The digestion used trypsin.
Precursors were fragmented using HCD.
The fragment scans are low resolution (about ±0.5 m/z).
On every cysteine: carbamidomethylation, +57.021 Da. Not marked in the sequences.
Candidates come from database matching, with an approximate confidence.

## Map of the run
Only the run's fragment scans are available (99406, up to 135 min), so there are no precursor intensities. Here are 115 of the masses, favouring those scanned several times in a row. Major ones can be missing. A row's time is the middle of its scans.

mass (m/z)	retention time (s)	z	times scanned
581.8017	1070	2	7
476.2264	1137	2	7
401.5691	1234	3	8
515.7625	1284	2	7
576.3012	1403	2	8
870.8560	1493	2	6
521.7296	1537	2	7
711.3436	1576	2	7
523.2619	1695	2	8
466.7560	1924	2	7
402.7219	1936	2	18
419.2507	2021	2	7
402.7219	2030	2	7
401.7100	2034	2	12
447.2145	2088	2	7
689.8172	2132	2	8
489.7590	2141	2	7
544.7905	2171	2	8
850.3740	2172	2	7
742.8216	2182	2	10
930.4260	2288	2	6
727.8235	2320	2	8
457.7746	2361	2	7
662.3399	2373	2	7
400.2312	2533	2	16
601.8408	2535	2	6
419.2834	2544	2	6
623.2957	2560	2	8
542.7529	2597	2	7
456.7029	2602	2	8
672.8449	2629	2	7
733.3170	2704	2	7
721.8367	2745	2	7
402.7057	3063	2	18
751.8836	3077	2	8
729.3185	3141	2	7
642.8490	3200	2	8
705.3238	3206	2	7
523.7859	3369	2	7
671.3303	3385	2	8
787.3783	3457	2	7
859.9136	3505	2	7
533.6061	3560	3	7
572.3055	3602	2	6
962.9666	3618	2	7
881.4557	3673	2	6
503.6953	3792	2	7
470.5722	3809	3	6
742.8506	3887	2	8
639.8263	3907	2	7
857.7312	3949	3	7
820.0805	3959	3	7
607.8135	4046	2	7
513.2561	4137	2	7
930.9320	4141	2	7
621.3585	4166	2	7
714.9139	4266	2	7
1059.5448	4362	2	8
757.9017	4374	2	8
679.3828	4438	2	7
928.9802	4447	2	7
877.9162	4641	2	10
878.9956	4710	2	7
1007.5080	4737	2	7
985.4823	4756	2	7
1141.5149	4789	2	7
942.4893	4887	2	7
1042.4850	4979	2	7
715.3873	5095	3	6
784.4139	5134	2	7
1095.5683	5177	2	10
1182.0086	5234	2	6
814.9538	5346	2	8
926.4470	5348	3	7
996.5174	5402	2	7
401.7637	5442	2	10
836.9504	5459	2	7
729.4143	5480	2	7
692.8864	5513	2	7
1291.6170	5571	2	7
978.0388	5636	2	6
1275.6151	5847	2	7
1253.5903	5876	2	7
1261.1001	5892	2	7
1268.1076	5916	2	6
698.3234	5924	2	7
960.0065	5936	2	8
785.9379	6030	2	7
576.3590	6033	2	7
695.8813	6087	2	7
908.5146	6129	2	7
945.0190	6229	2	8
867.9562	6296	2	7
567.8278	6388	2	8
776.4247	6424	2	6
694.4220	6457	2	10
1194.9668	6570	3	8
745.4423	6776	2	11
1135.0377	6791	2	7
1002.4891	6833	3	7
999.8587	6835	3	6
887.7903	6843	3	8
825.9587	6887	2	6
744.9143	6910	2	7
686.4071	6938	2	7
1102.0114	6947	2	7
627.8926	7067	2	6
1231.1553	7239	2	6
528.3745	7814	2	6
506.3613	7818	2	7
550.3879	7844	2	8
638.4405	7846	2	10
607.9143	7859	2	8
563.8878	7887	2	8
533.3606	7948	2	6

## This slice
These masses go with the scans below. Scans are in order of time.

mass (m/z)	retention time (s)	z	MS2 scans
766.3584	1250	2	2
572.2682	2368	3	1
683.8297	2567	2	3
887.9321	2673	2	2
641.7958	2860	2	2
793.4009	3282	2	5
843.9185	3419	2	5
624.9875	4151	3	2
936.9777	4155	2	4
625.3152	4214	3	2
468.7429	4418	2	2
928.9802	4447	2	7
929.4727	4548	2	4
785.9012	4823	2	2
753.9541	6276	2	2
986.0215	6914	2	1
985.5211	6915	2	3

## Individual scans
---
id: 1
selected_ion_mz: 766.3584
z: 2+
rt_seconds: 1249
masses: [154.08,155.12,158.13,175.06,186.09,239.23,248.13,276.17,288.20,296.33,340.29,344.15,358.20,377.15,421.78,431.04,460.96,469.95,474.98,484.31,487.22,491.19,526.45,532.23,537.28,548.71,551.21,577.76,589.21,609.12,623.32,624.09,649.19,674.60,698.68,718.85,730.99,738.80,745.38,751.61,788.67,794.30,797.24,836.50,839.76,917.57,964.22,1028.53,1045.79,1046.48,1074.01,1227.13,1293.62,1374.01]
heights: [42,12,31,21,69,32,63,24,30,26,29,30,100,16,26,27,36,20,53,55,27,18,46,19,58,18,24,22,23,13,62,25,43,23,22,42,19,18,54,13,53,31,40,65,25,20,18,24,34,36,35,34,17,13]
First choice: SAQAEQEAQNAQTR
Confidence in the match: 99%
Fragment assignments: {"175.06": "y1", "276.17": "y2", "589.21": "y5", "788.67": "y7", "917.57": "y8", "1045.79": "y9", "623.32": "y11(2+)", "1374.01": "y12", "358.20": "b4", "487.22": "b5", "1028.53": "y9-NH3", "340.29": "b4-H2O"}

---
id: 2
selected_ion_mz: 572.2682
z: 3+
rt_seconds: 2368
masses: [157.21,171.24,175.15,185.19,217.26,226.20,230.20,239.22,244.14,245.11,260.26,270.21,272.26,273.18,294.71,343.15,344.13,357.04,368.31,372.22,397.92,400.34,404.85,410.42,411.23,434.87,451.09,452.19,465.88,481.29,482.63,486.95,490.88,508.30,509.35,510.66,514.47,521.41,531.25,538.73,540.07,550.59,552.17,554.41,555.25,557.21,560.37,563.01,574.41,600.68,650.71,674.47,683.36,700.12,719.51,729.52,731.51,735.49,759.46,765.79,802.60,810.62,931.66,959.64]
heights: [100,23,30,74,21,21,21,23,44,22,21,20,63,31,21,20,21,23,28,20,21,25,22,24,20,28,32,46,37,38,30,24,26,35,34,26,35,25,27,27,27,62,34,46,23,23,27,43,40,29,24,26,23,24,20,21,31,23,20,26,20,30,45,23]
First choice: ALMVHVGGDNM(ox)SDQPK
Confidence in the match: 95%
Fragment assignments: {"244.14": "y2", "372.22": "y3", "574.41": "y5", "650.71": "y12(2+)", "765.79": "y14(2+)", "185.19": "b2", "552.17": "b5", "226.20": "y2-H2O", "557.21": "y5-NH3", "157.21": "a2"}

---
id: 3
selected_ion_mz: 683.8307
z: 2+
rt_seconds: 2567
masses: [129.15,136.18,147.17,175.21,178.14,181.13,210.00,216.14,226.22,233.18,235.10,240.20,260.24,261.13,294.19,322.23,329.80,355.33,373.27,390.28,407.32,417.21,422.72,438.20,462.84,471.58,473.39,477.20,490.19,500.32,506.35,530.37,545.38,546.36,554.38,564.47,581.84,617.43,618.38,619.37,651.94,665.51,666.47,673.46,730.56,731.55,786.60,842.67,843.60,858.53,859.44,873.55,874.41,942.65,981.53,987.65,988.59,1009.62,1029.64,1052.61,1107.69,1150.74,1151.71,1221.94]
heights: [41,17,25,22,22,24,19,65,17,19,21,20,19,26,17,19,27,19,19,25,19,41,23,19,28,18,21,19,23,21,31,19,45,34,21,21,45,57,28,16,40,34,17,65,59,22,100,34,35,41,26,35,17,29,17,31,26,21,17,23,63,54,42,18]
First choice: no reliable match

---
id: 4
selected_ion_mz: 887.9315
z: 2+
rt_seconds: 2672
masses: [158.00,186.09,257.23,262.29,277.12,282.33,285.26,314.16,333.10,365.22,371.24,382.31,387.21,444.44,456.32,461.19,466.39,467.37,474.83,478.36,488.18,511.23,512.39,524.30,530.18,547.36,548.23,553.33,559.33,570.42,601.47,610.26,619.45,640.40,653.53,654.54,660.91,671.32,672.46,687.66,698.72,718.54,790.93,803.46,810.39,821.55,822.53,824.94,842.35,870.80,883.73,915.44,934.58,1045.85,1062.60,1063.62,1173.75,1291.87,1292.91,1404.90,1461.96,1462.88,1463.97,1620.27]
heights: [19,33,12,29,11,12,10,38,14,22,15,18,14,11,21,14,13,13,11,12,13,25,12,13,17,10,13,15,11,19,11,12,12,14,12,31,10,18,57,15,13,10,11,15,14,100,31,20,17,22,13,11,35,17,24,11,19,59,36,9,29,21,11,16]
First choice: NAQGLTQQIGTDSQADK
Confidence in the match: 99%
Fragment assignments: {"262.29": "y2", "333.10": "y3", "461.19": "y4", "548.23": "y5", "821.55": "y8", "934.58": "y9", "1062.60": "y10", "1291.87": "y12", "1404.90": "y13", "1461.96": "y14", "186.09": "b2", "314.16": "b3", "371.24": "b4", "803.46": "y8-H2O", "1173.75": "y11-NH3", "466.39": "b5-H2O", "467.37": "b5-NH3", "456.32": "a5", "822.53": "y8+i", "1063.62": "y10+i", "1292.91": "y12+i", "1462.88": "y14+i"}

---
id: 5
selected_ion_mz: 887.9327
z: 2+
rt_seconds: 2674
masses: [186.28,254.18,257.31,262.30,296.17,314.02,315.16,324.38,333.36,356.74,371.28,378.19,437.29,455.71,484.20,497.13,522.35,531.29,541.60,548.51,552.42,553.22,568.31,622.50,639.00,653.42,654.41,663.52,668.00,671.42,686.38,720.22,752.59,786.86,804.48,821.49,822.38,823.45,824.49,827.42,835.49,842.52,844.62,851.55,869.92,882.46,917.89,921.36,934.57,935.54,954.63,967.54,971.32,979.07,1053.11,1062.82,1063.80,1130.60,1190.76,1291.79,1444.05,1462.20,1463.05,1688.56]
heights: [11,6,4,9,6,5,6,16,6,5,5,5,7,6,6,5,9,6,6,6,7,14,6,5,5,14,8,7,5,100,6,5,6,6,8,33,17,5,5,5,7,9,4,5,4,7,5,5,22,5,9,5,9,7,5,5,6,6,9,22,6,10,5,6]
The same precursor as scan 4 and at about the same time. Shared peaks include scan 4's b4, y2, y3, y5, y8, y9, y10 and y12.
First choice: NAQGLTQQIGTDSQADK
Confidence in the match: 99%
Fragment assignments: {"262.30": "y2", "333.36": "y3", "548.51": "y5", "663.52": "y6", "821.49": "y8", "934.57": "y9", "1062.82": "y10", "1190.76": "y11", "1291.79": "y12", "186.28": "b2", "371.28": "b4", "954.63": "b9", "804.48": "y8-NH3", "296.17": "b3-H2O", "568.31": "b6-NH3", "822.38": "y8+i", "935.54": "y9+i"}

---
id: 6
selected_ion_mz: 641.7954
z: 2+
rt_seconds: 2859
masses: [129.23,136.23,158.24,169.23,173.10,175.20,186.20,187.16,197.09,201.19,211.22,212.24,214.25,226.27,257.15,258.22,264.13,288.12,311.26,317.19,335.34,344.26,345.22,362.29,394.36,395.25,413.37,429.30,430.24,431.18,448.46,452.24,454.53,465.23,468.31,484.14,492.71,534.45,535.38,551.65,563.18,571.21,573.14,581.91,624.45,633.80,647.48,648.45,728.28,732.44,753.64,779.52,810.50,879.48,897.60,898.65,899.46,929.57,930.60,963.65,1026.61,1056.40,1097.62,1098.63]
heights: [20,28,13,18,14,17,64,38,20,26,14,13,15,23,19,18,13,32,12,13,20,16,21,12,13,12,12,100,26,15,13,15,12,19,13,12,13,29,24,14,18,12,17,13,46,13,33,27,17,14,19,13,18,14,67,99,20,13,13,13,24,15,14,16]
First choice: ANAESYLAQCR
Confidence in the match: 99%
Fragment assignments: {"175.20": "y1", "335.34": "y2", "534.45": "y4", "647.48": "y5", "810.50": "y6", "897.60": "y7", "1026.61": "y8", "1097.62": "y9", "186.20": "b2", "257.15": "b3", "317.19": "y2-H2O", "169.23": "b2-NH3", "732.44": "b7-NH3", "158.24": "a2 or y1-NH3", "136.23": "imm Y"}

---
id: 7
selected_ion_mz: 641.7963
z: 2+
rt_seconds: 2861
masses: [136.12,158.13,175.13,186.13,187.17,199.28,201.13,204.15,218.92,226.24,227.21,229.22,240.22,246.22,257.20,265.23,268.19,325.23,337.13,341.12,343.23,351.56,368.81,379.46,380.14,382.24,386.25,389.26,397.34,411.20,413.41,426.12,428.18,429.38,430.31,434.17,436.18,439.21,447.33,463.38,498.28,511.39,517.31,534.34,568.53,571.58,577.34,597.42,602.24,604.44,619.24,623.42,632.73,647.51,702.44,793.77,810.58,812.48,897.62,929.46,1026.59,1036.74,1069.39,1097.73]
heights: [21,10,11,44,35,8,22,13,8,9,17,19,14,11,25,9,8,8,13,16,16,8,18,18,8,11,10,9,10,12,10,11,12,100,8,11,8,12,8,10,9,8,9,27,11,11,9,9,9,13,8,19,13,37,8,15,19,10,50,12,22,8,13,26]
Same precursor as scan 6 and at about the same time. Recurring here: that scan's b3, y1, y4, y5, y6, y7, y8 and y9.
First choice: ANAESYLAQCR
Confidence in the match: 99%
Fragment assignments: {"175.13": "y1", "463.38": "y3", "534.34": "y4", "647.51": "y5", "810.58": "y6", "897.62": "y7", "1026.59": "y8", "1097.73": "y9", "186.13": "b2", "257.20": "b3", "386.25": "b4", "517.31": "y4-NH3", "240.22": "b3-NH3", "619.24": "b6-NH3", "229.22": "a3", "158.13": "a2 or y1-NH3", "136.12": "imm Y"}

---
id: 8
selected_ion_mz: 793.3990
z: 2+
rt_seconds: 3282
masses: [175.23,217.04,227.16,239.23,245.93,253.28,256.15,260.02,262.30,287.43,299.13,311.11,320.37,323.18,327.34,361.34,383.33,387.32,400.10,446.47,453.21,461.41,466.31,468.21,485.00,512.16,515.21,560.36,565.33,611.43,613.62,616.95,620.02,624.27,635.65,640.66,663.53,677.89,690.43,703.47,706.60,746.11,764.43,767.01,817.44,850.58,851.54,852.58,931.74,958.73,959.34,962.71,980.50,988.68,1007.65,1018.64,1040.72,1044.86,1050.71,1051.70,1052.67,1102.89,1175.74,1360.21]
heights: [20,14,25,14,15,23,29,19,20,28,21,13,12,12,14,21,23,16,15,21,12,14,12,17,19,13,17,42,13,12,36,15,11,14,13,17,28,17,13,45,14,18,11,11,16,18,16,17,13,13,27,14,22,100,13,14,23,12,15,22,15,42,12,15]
First choice: GVVNDLGDQQGGLASR
Confidence in the match: 99%
Fragment assignments: {"175.23": "y1", "262.30": "y2", "446.47": "y4", "560.36": "y6", "931.74": "y9", "466.31": "y9(2+)", "988.68": "y10", "256.15": "b3", "468.21": "b5-NH3"}

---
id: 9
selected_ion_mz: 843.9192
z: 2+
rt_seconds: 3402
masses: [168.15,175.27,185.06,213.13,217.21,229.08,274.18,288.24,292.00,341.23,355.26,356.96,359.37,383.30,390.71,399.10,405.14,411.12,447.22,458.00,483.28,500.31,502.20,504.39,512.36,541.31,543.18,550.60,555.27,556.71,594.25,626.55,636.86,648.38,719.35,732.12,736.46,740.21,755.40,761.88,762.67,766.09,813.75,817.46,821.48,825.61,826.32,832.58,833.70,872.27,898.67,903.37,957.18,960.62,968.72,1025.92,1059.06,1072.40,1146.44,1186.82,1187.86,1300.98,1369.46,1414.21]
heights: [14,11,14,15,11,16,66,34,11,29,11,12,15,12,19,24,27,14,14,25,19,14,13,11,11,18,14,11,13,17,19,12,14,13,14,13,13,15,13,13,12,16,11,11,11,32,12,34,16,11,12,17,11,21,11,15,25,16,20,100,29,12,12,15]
First choice: TDGLNPEQAGVTVTER
Confidence in the match: 99%
Fragment assignments: {"175.27": "y1", "405.14": "y3", "504.39": "y4", "832.58": "y8", "960.62": "y9", "1186.82": "y11", "594.25": "y11(2+)", "1300.98": "y12", "217.21": "b2", "274.18": "b3", "483.28": "b5-H2O", "359.37": "a4", "833.70": "y8+i", "1187.86": "y11+i"}

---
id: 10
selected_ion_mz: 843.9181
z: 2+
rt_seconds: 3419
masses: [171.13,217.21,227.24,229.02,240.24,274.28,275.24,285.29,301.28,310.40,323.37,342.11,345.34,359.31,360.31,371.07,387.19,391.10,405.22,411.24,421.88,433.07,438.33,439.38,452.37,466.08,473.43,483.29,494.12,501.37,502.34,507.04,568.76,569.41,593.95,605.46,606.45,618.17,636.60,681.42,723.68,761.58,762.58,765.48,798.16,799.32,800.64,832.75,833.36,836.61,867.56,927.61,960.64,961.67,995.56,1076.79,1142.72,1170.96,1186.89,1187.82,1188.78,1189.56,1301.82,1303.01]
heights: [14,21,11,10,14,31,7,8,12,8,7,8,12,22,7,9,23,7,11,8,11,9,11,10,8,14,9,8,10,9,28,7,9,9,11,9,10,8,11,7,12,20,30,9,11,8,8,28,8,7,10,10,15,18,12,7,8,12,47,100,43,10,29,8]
Same precursor as scan 9 and at about the same time. Shared peaks include scan 9's b2, b3, y3, y8, y9, y11 and y11(2+).
First choice: TDGLNPEQAGVTVTER
Confidence in the match: 99%
Fragment assignments: {"405.22": "y3", "605.46": "y5", "761.58": "y7", "832.75": "y8", "960.64": "y9", "1186.89": "y11", "593.95": "y11(2+)", "217.21": "b2", "274.28": "b3", "387.19": "b4", "501.37": "b5", "483.29": "b5-H2O", "359.31": "a4", "473.43": "a5"}

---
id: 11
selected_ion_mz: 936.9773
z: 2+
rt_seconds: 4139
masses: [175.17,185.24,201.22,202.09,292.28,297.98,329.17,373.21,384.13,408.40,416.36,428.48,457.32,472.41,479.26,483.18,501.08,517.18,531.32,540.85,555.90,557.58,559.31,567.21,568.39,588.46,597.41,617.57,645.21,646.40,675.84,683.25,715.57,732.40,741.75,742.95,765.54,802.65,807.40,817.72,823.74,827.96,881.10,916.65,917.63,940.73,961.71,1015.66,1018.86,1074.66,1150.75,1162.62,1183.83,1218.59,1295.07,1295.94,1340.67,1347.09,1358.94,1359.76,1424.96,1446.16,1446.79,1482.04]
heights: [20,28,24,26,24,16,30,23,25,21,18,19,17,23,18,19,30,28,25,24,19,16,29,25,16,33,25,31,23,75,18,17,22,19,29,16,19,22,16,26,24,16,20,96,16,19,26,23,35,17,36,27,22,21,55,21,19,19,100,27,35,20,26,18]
First choice: LSLNSPVM(ox)VNGVETSPGR
Confidence in the match: 99%
Fragment assignments: {"175.17": "y1", "329.17": "y3", "416.36": "y4", "517.18": "y5", "646.40": "y6", "802.65": "y8", "916.65": "y9", "1015.66": "y10", "1162.62": "y11", "1358.94": "y13", "201.22": "b2", "428.48": "b4", "1340.67": "y13-H2O", "917.63": "y9+i", "1359.76": "y13+i"}

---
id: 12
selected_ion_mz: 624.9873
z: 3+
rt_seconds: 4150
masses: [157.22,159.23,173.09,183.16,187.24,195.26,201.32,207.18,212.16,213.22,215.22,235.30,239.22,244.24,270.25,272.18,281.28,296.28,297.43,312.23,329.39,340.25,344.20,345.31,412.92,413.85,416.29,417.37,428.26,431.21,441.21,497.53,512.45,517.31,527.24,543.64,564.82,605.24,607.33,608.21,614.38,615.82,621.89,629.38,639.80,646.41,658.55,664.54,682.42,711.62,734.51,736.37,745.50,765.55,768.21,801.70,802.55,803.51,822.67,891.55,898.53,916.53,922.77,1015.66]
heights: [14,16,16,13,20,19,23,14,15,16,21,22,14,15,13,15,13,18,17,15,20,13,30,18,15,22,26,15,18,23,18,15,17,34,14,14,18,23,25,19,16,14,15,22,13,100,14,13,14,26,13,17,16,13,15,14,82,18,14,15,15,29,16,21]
The same neutral mass as scan 11, at another charge and at about the same time. Shared peaks include scan 11's b4, y3, y4, y5, y6, y8, y9 and y10.
First choice: LSLNSPVM(ox)VNGVETSPGR
Confidence in the match: 99%
Fragment assignments: {"329.39": "y3", "416.29": "y4", "517.31": "y5", "646.41": "y6", "745.50": "y7", "802.55": "y8", "916.53": "y9", "1015.66": "y10", "201.32": "b2", "428.26": "b4", "711.62": "b7", "564.82": "b11(2+)", "614.38": "b12(2+)", "157.22": "y1-H2O", "312.23": "y3-NH3", "629.38": "y6-NH3", "183.16": "b2-H2O", "296.28": "b3-H2O", "803.51": "y8+i"}

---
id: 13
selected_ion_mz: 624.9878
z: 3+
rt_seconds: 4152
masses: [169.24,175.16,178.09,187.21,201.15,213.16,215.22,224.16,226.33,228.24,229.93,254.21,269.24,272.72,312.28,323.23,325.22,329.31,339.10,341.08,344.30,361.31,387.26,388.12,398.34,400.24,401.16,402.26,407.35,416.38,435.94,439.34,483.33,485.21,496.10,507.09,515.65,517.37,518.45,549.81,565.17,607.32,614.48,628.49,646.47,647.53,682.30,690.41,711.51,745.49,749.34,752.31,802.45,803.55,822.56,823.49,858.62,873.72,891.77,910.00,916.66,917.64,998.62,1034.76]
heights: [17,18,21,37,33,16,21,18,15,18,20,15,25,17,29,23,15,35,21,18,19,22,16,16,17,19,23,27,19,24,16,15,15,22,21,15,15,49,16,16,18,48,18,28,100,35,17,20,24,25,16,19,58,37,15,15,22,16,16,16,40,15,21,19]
Same precursor as scan 12 and at about the same time. The peaks in common include scan 12's b12(2+), y3, y4, y5, y6, y7, y8 and y9.
First choice: LSLNSPVM(ox)VNGVETSPGR
Confidence in the match: 99%
Fragment assignments: {"175.16": "y1", "329.31": "y3", "416.38": "y4", "517.37": "y5", "646.47": "y6", "745.49": "y7", "802.45": "y8", "916.66": "y9", "201.15": "b2", "711.51": "b7", "858.62": "b8", "565.17": "b11(2+)", "614.48": "b12(2+)", "312.28": "y3-NH3", "398.34": "y4-H2O", "518.45": "y5+i", "647.53": "y6+i", "803.55": "y8+i", "917.64": "y9+i"}

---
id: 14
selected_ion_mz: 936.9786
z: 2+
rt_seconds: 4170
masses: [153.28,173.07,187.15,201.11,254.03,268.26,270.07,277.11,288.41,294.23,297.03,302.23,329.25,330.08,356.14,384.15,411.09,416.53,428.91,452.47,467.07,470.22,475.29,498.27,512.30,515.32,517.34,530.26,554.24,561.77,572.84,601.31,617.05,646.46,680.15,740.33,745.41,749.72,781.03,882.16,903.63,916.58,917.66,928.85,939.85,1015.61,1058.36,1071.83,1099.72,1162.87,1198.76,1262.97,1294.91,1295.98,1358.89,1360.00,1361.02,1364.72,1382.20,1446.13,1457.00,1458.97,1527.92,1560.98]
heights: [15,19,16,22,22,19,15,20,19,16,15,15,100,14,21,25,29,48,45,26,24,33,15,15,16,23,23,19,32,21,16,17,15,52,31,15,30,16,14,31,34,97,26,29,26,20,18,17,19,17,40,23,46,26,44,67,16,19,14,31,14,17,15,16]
Same neutral mass as scan 13, at another charge and at about the same time. Shared peaks include scan 13's b2, y3, y4, y5, y6, y7 and y9.
First choice: LSLNSPVM(ox)VNGVETSPGR
Confidence in the match: 99%
Fragment assignments: {"329.25": "y3", "416.53": "y4", "517.34": "y5", "646.46": "y6", "745.41": "y7", "916.58": "y9", "1015.61": "y10", "1162.87": "y11", "1358.89": "y13", "680.15": "y13(2+)", "1446.13": "y14", "201.11": "b2", "515.32": "b5", "1071.83": "b10", "498.27": "b5-NH3", "1527.92": "b15-NH3", "173.07": "a2", "917.66": "y9+i"}

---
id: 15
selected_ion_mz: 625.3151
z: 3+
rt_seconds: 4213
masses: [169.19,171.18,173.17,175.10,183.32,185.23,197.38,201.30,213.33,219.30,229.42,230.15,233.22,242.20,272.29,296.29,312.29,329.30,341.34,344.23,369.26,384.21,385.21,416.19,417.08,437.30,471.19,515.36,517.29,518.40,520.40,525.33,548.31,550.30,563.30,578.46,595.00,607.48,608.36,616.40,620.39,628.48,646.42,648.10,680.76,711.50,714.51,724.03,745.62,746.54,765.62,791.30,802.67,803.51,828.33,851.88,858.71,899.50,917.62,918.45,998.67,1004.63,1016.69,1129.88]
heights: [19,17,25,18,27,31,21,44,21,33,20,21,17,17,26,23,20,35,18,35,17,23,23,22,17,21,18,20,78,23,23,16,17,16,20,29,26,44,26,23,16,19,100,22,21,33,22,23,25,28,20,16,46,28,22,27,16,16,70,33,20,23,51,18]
Compared with scan 14, this peptide measures about 0.98 Da heavier. The peaks in common include scan 14's b2, b5, y3, y4, y5, y6 and y7.
First choice: LSLNSPVM(ox)VN(deam)GVETSPGR
Confidence in the match: 98%
Fragment assignments: {"175.10": "y1", "329.30": "y3", "416.19": "y4", "517.29": "y5", "646.42": "y6", "745.62": "y7", "802.67": "y8", "917.62": "y9", "1016.69": "y10", "680.76": "y13(2+)", "724.03": "y14(2+)", "201.30": "b2", "515.36": "b5", "711.50": "b7", "858.71": "b8", "1129.88": "b11", "312.29": "y3-NH3", "628.48": "y6-H2O", "183.32": "b2-H2O", "296.29": "b3-H2O", "518.40": "y5+i", "803.51": "y8+i", "918.45": "y9+i"}

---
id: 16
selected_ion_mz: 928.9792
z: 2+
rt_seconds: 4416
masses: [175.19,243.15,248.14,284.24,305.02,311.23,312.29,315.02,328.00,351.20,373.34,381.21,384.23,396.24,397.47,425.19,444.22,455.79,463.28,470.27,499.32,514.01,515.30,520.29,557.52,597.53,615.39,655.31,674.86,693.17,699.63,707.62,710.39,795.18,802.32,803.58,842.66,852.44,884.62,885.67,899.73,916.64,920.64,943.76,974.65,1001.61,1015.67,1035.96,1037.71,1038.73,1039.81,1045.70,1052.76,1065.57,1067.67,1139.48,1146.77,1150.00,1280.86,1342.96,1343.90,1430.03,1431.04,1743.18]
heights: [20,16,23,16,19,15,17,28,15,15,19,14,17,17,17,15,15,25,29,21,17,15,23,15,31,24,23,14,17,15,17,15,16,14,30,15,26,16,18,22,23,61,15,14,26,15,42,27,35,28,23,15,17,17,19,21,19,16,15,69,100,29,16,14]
Relative to scan 11, the neutral mass is about 16.00 Da lighter. Shared peaks include scan 11's y1, y8, y9 and y10. Moved by the same mass: scan 11's y11 to 1146.77, y13 to 1342.96.
First choice: LSLNSPVMVNGVETSPGR
Confidence in the match: 90%
Fragment assignments: {"175.19": "y1", "802.32": "y8", "916.64": "y9", "1015.67": "y10", "1146.77": "y11", "1342.96": "y13", "1430.03": "y14", "515.30": "b5", "842.66": "b8", "311.23": "y3-H2O", "312.29": "y3-NH3", "1037.71": "b10-H2O", "499.32": "y5-H2O or y10-H2O(2+)", "1431.04": "y14+i"}

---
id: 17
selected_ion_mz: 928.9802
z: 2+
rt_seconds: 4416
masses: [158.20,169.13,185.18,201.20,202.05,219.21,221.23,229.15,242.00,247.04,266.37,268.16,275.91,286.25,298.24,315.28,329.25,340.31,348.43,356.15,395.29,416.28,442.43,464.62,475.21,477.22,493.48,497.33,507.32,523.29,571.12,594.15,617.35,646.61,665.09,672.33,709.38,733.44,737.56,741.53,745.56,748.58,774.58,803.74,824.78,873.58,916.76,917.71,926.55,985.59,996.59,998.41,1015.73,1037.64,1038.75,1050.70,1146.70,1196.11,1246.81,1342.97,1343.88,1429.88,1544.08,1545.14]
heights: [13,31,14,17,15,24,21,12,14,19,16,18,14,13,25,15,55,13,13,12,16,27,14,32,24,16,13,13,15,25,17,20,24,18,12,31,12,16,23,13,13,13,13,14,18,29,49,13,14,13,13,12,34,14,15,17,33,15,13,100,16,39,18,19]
The same precursor as scan 16 and at about the same time. Recurring here: scan 16's y9, y10, y11, y13 and y14.
First choice: LSLNSPVMVNGVETSPGR
Confidence in the match: 99%
Fragment assignments: {"329.25": "y3", "416.28": "y4", "646.61": "y6", "745.56": "y7", "916.76": "y9", "1015.73": "y10", "1146.70": "y11", "1342.97": "y13", "672.33": "y13(2+)", "1429.88": "y14", "1544.08": "y15", "201.20": "b2", "158.20": "y1-NH3", "497.33": "b5-H2O", "824.78": "b8-H2O", "1037.64": "b10-H2O", "1038.75": "b10-NH3", "286.25": "a3", "917.71": "y9+i", "1343.88": "y13+i", "1545.14": "y15+i"}

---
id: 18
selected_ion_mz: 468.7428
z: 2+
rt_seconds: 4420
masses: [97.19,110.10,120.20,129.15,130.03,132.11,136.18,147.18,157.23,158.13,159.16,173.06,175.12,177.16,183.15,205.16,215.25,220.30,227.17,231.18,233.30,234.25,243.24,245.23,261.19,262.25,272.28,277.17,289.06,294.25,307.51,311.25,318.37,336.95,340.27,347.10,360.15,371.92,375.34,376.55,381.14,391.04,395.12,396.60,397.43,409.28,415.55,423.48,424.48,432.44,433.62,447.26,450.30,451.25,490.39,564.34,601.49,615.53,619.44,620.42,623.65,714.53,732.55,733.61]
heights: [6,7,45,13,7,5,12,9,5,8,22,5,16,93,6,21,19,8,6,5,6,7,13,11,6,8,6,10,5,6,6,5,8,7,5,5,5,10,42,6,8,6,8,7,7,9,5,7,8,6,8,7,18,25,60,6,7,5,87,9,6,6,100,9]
First choice: GFLEDLSR
Confidence in the match: 99%
Fragment assignments: {"175.12": "y1", "262.25": "y2", "375.34": "y3", "490.39": "y4", "619.44": "y5", "732.55": "y6", "205.16": "b2", "318.37": "b3", "447.26": "b4", "157.23": "y1-H2O", "245.23": "y2-NH3", "601.49": "y5-H2O", "714.53": "y6-H2O", "177.16": "a2", "120.20": "imm F", "620.42": "y5+i", "733.61": "y6+i"}

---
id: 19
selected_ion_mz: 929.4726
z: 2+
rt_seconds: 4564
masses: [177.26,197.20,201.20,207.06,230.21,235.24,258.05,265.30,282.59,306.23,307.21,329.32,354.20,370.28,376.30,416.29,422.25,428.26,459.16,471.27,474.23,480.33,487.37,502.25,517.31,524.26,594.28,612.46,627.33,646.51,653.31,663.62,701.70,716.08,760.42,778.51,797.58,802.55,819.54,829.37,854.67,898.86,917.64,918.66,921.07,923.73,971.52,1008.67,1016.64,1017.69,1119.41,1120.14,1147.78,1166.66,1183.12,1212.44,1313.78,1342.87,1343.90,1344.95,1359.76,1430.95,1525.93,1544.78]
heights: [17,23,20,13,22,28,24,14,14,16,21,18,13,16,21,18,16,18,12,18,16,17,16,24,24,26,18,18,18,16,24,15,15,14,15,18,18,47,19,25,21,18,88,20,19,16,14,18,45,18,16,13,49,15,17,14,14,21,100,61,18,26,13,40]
Relative to scan 17, this peptide measures about 0.98 Da heavier. The peaks in common include that scan's b2, y3, y4 and y6.
First choice: LSLNSPVMVN(deam)GVETSPGR
Confidence in the match: 99%
Fragment assignments: {"329.32": "y3", "416.29": "y4", "517.31": "y5", "646.51": "y6", "802.55": "y8", "917.64": "y9", "1016.64": "y10", "1147.78": "y11", "1343.90": "y13", "1430.95": "y14", "716.08": "y14(2+)", "1544.78": "y15", "201.20": "b2", "428.26": "b4", "612.46": "b6", "923.73": "b9-H2O", "487.37": "a5", "918.66": "y9+i", "1017.69": "y10+i", "1344.95": "y13+i"}

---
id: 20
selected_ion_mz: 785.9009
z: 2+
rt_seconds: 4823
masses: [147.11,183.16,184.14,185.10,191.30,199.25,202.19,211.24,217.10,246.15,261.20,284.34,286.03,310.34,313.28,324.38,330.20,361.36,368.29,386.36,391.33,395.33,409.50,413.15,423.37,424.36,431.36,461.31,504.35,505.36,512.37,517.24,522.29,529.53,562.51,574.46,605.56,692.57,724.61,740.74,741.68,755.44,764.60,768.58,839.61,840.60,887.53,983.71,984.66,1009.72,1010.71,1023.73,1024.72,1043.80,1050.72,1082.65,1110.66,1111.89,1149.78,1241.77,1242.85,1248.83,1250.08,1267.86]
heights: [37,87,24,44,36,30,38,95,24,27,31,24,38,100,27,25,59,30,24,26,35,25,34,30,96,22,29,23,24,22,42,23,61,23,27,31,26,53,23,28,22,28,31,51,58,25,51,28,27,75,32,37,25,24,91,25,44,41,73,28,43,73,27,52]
First choice: DKPEDAVLDVQGIAT
Confidence in the match: 40%
Fragment assignments: {"191.30": "y2", "361.36": "y4", "755.44": "b7", "983.71": "b9", "1082.65": "b10", "313.28": "a3"}

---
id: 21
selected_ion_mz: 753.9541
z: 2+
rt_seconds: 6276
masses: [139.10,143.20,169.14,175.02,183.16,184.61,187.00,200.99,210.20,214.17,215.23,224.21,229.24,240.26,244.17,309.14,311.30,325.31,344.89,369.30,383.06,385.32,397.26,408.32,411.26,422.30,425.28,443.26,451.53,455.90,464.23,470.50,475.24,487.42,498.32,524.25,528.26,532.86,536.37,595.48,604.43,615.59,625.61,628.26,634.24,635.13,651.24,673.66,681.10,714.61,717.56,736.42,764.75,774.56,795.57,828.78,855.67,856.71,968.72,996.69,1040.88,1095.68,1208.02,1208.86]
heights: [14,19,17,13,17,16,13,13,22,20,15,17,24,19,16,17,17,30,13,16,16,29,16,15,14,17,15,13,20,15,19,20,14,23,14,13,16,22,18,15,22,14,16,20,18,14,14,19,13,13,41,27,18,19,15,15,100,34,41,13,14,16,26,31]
First choice: VSLPAALPNVLSGLR
Confidence in the match: 98%
Fragment assignments: {"175.02": "y1", "855.67": "y8", "968.72": "y9", "1208.02": "y12", "397.26": "b4", "169.14": "b2-H2O", "369.30": "a4", "856.71": "y8+i"}

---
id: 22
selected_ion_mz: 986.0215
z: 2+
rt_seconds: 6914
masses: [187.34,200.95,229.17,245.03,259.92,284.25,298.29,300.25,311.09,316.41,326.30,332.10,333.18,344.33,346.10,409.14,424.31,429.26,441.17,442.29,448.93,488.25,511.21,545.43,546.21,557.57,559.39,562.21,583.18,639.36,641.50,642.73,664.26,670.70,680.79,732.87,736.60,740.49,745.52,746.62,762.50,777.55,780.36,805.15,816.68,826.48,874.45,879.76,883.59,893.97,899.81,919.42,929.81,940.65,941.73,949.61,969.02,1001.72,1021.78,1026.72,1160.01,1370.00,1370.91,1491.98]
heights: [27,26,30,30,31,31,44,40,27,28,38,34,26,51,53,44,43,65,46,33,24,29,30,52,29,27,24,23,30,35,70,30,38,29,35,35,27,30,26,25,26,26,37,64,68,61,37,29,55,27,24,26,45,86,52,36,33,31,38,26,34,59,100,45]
First choice: EDVLGSPLDDLASLPSTLK selected as M+1
Confidence in the match: 99%
Fragment assignments: {"545.43": "y5", "745.52": "y7", "816.68": "y8", "929.81": "y9", "1160.01": "y11", "1370.00": "y13", "245.03": "b2", "344.33": "b3", "1026.72": "y10-H2O", "326.30": "b3-H2O", "316.41": "a3", "670.70": "a7"}

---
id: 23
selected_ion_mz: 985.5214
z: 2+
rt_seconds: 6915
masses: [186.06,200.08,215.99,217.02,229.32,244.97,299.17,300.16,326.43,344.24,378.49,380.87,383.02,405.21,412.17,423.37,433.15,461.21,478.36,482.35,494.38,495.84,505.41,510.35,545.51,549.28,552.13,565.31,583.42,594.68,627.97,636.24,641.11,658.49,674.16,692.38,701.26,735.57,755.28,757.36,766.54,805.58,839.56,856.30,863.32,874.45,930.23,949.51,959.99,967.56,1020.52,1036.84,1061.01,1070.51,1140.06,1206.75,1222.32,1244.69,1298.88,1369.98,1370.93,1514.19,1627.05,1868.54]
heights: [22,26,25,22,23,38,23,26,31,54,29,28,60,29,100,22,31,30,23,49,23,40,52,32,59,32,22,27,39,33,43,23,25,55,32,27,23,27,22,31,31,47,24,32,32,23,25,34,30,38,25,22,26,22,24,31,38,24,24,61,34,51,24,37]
First choice: EDVLGSPLDDLASLPSTLK
Confidence in the match: 70%
Fragment assignments: {"545.51": "y5", "658.49": "y6", "1369.98": "y13", "1514.19": "y15", "1627.05": "y16", "244.97": "b2", "344.24": "b3", "583.42": "b6-H2O", "1370.93": "y13+i"}

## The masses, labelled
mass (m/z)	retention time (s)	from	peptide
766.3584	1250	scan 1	SAQAEQEAQNAQTR
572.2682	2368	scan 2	ALMVHVGGDNM(ox)SDQPK
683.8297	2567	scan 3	not assigned
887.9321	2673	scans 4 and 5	NAQGLTQQIGTDSQADK
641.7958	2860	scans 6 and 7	ANAESYLAQCR
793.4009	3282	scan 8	GVVNDLGDQQGGLASR
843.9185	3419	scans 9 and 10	TDGLNPEQAGVTVTER
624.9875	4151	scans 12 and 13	LSLNSPVM(ox)VNGVETSPGR
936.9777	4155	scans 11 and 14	LSLNSPVM(ox)VNGVETSPGR
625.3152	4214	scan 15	LSLNSPVM(ox)VN(deam)GVETSPGR
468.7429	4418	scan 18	GFLEDLSR
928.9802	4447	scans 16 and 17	LSLNSPVMVNGVETSPGR
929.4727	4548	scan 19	LSLNSPVMVN(deam)GVETSPGR
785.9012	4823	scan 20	DKPEDAVLDVQGIAT (only a guess)
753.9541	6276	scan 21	VSLPAALPNVLSGLR
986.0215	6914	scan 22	EDVLGSPLDDLASLPSTLK selected as M+1
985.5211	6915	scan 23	EDVLGSPLDDLASLPSTLK (uncertain)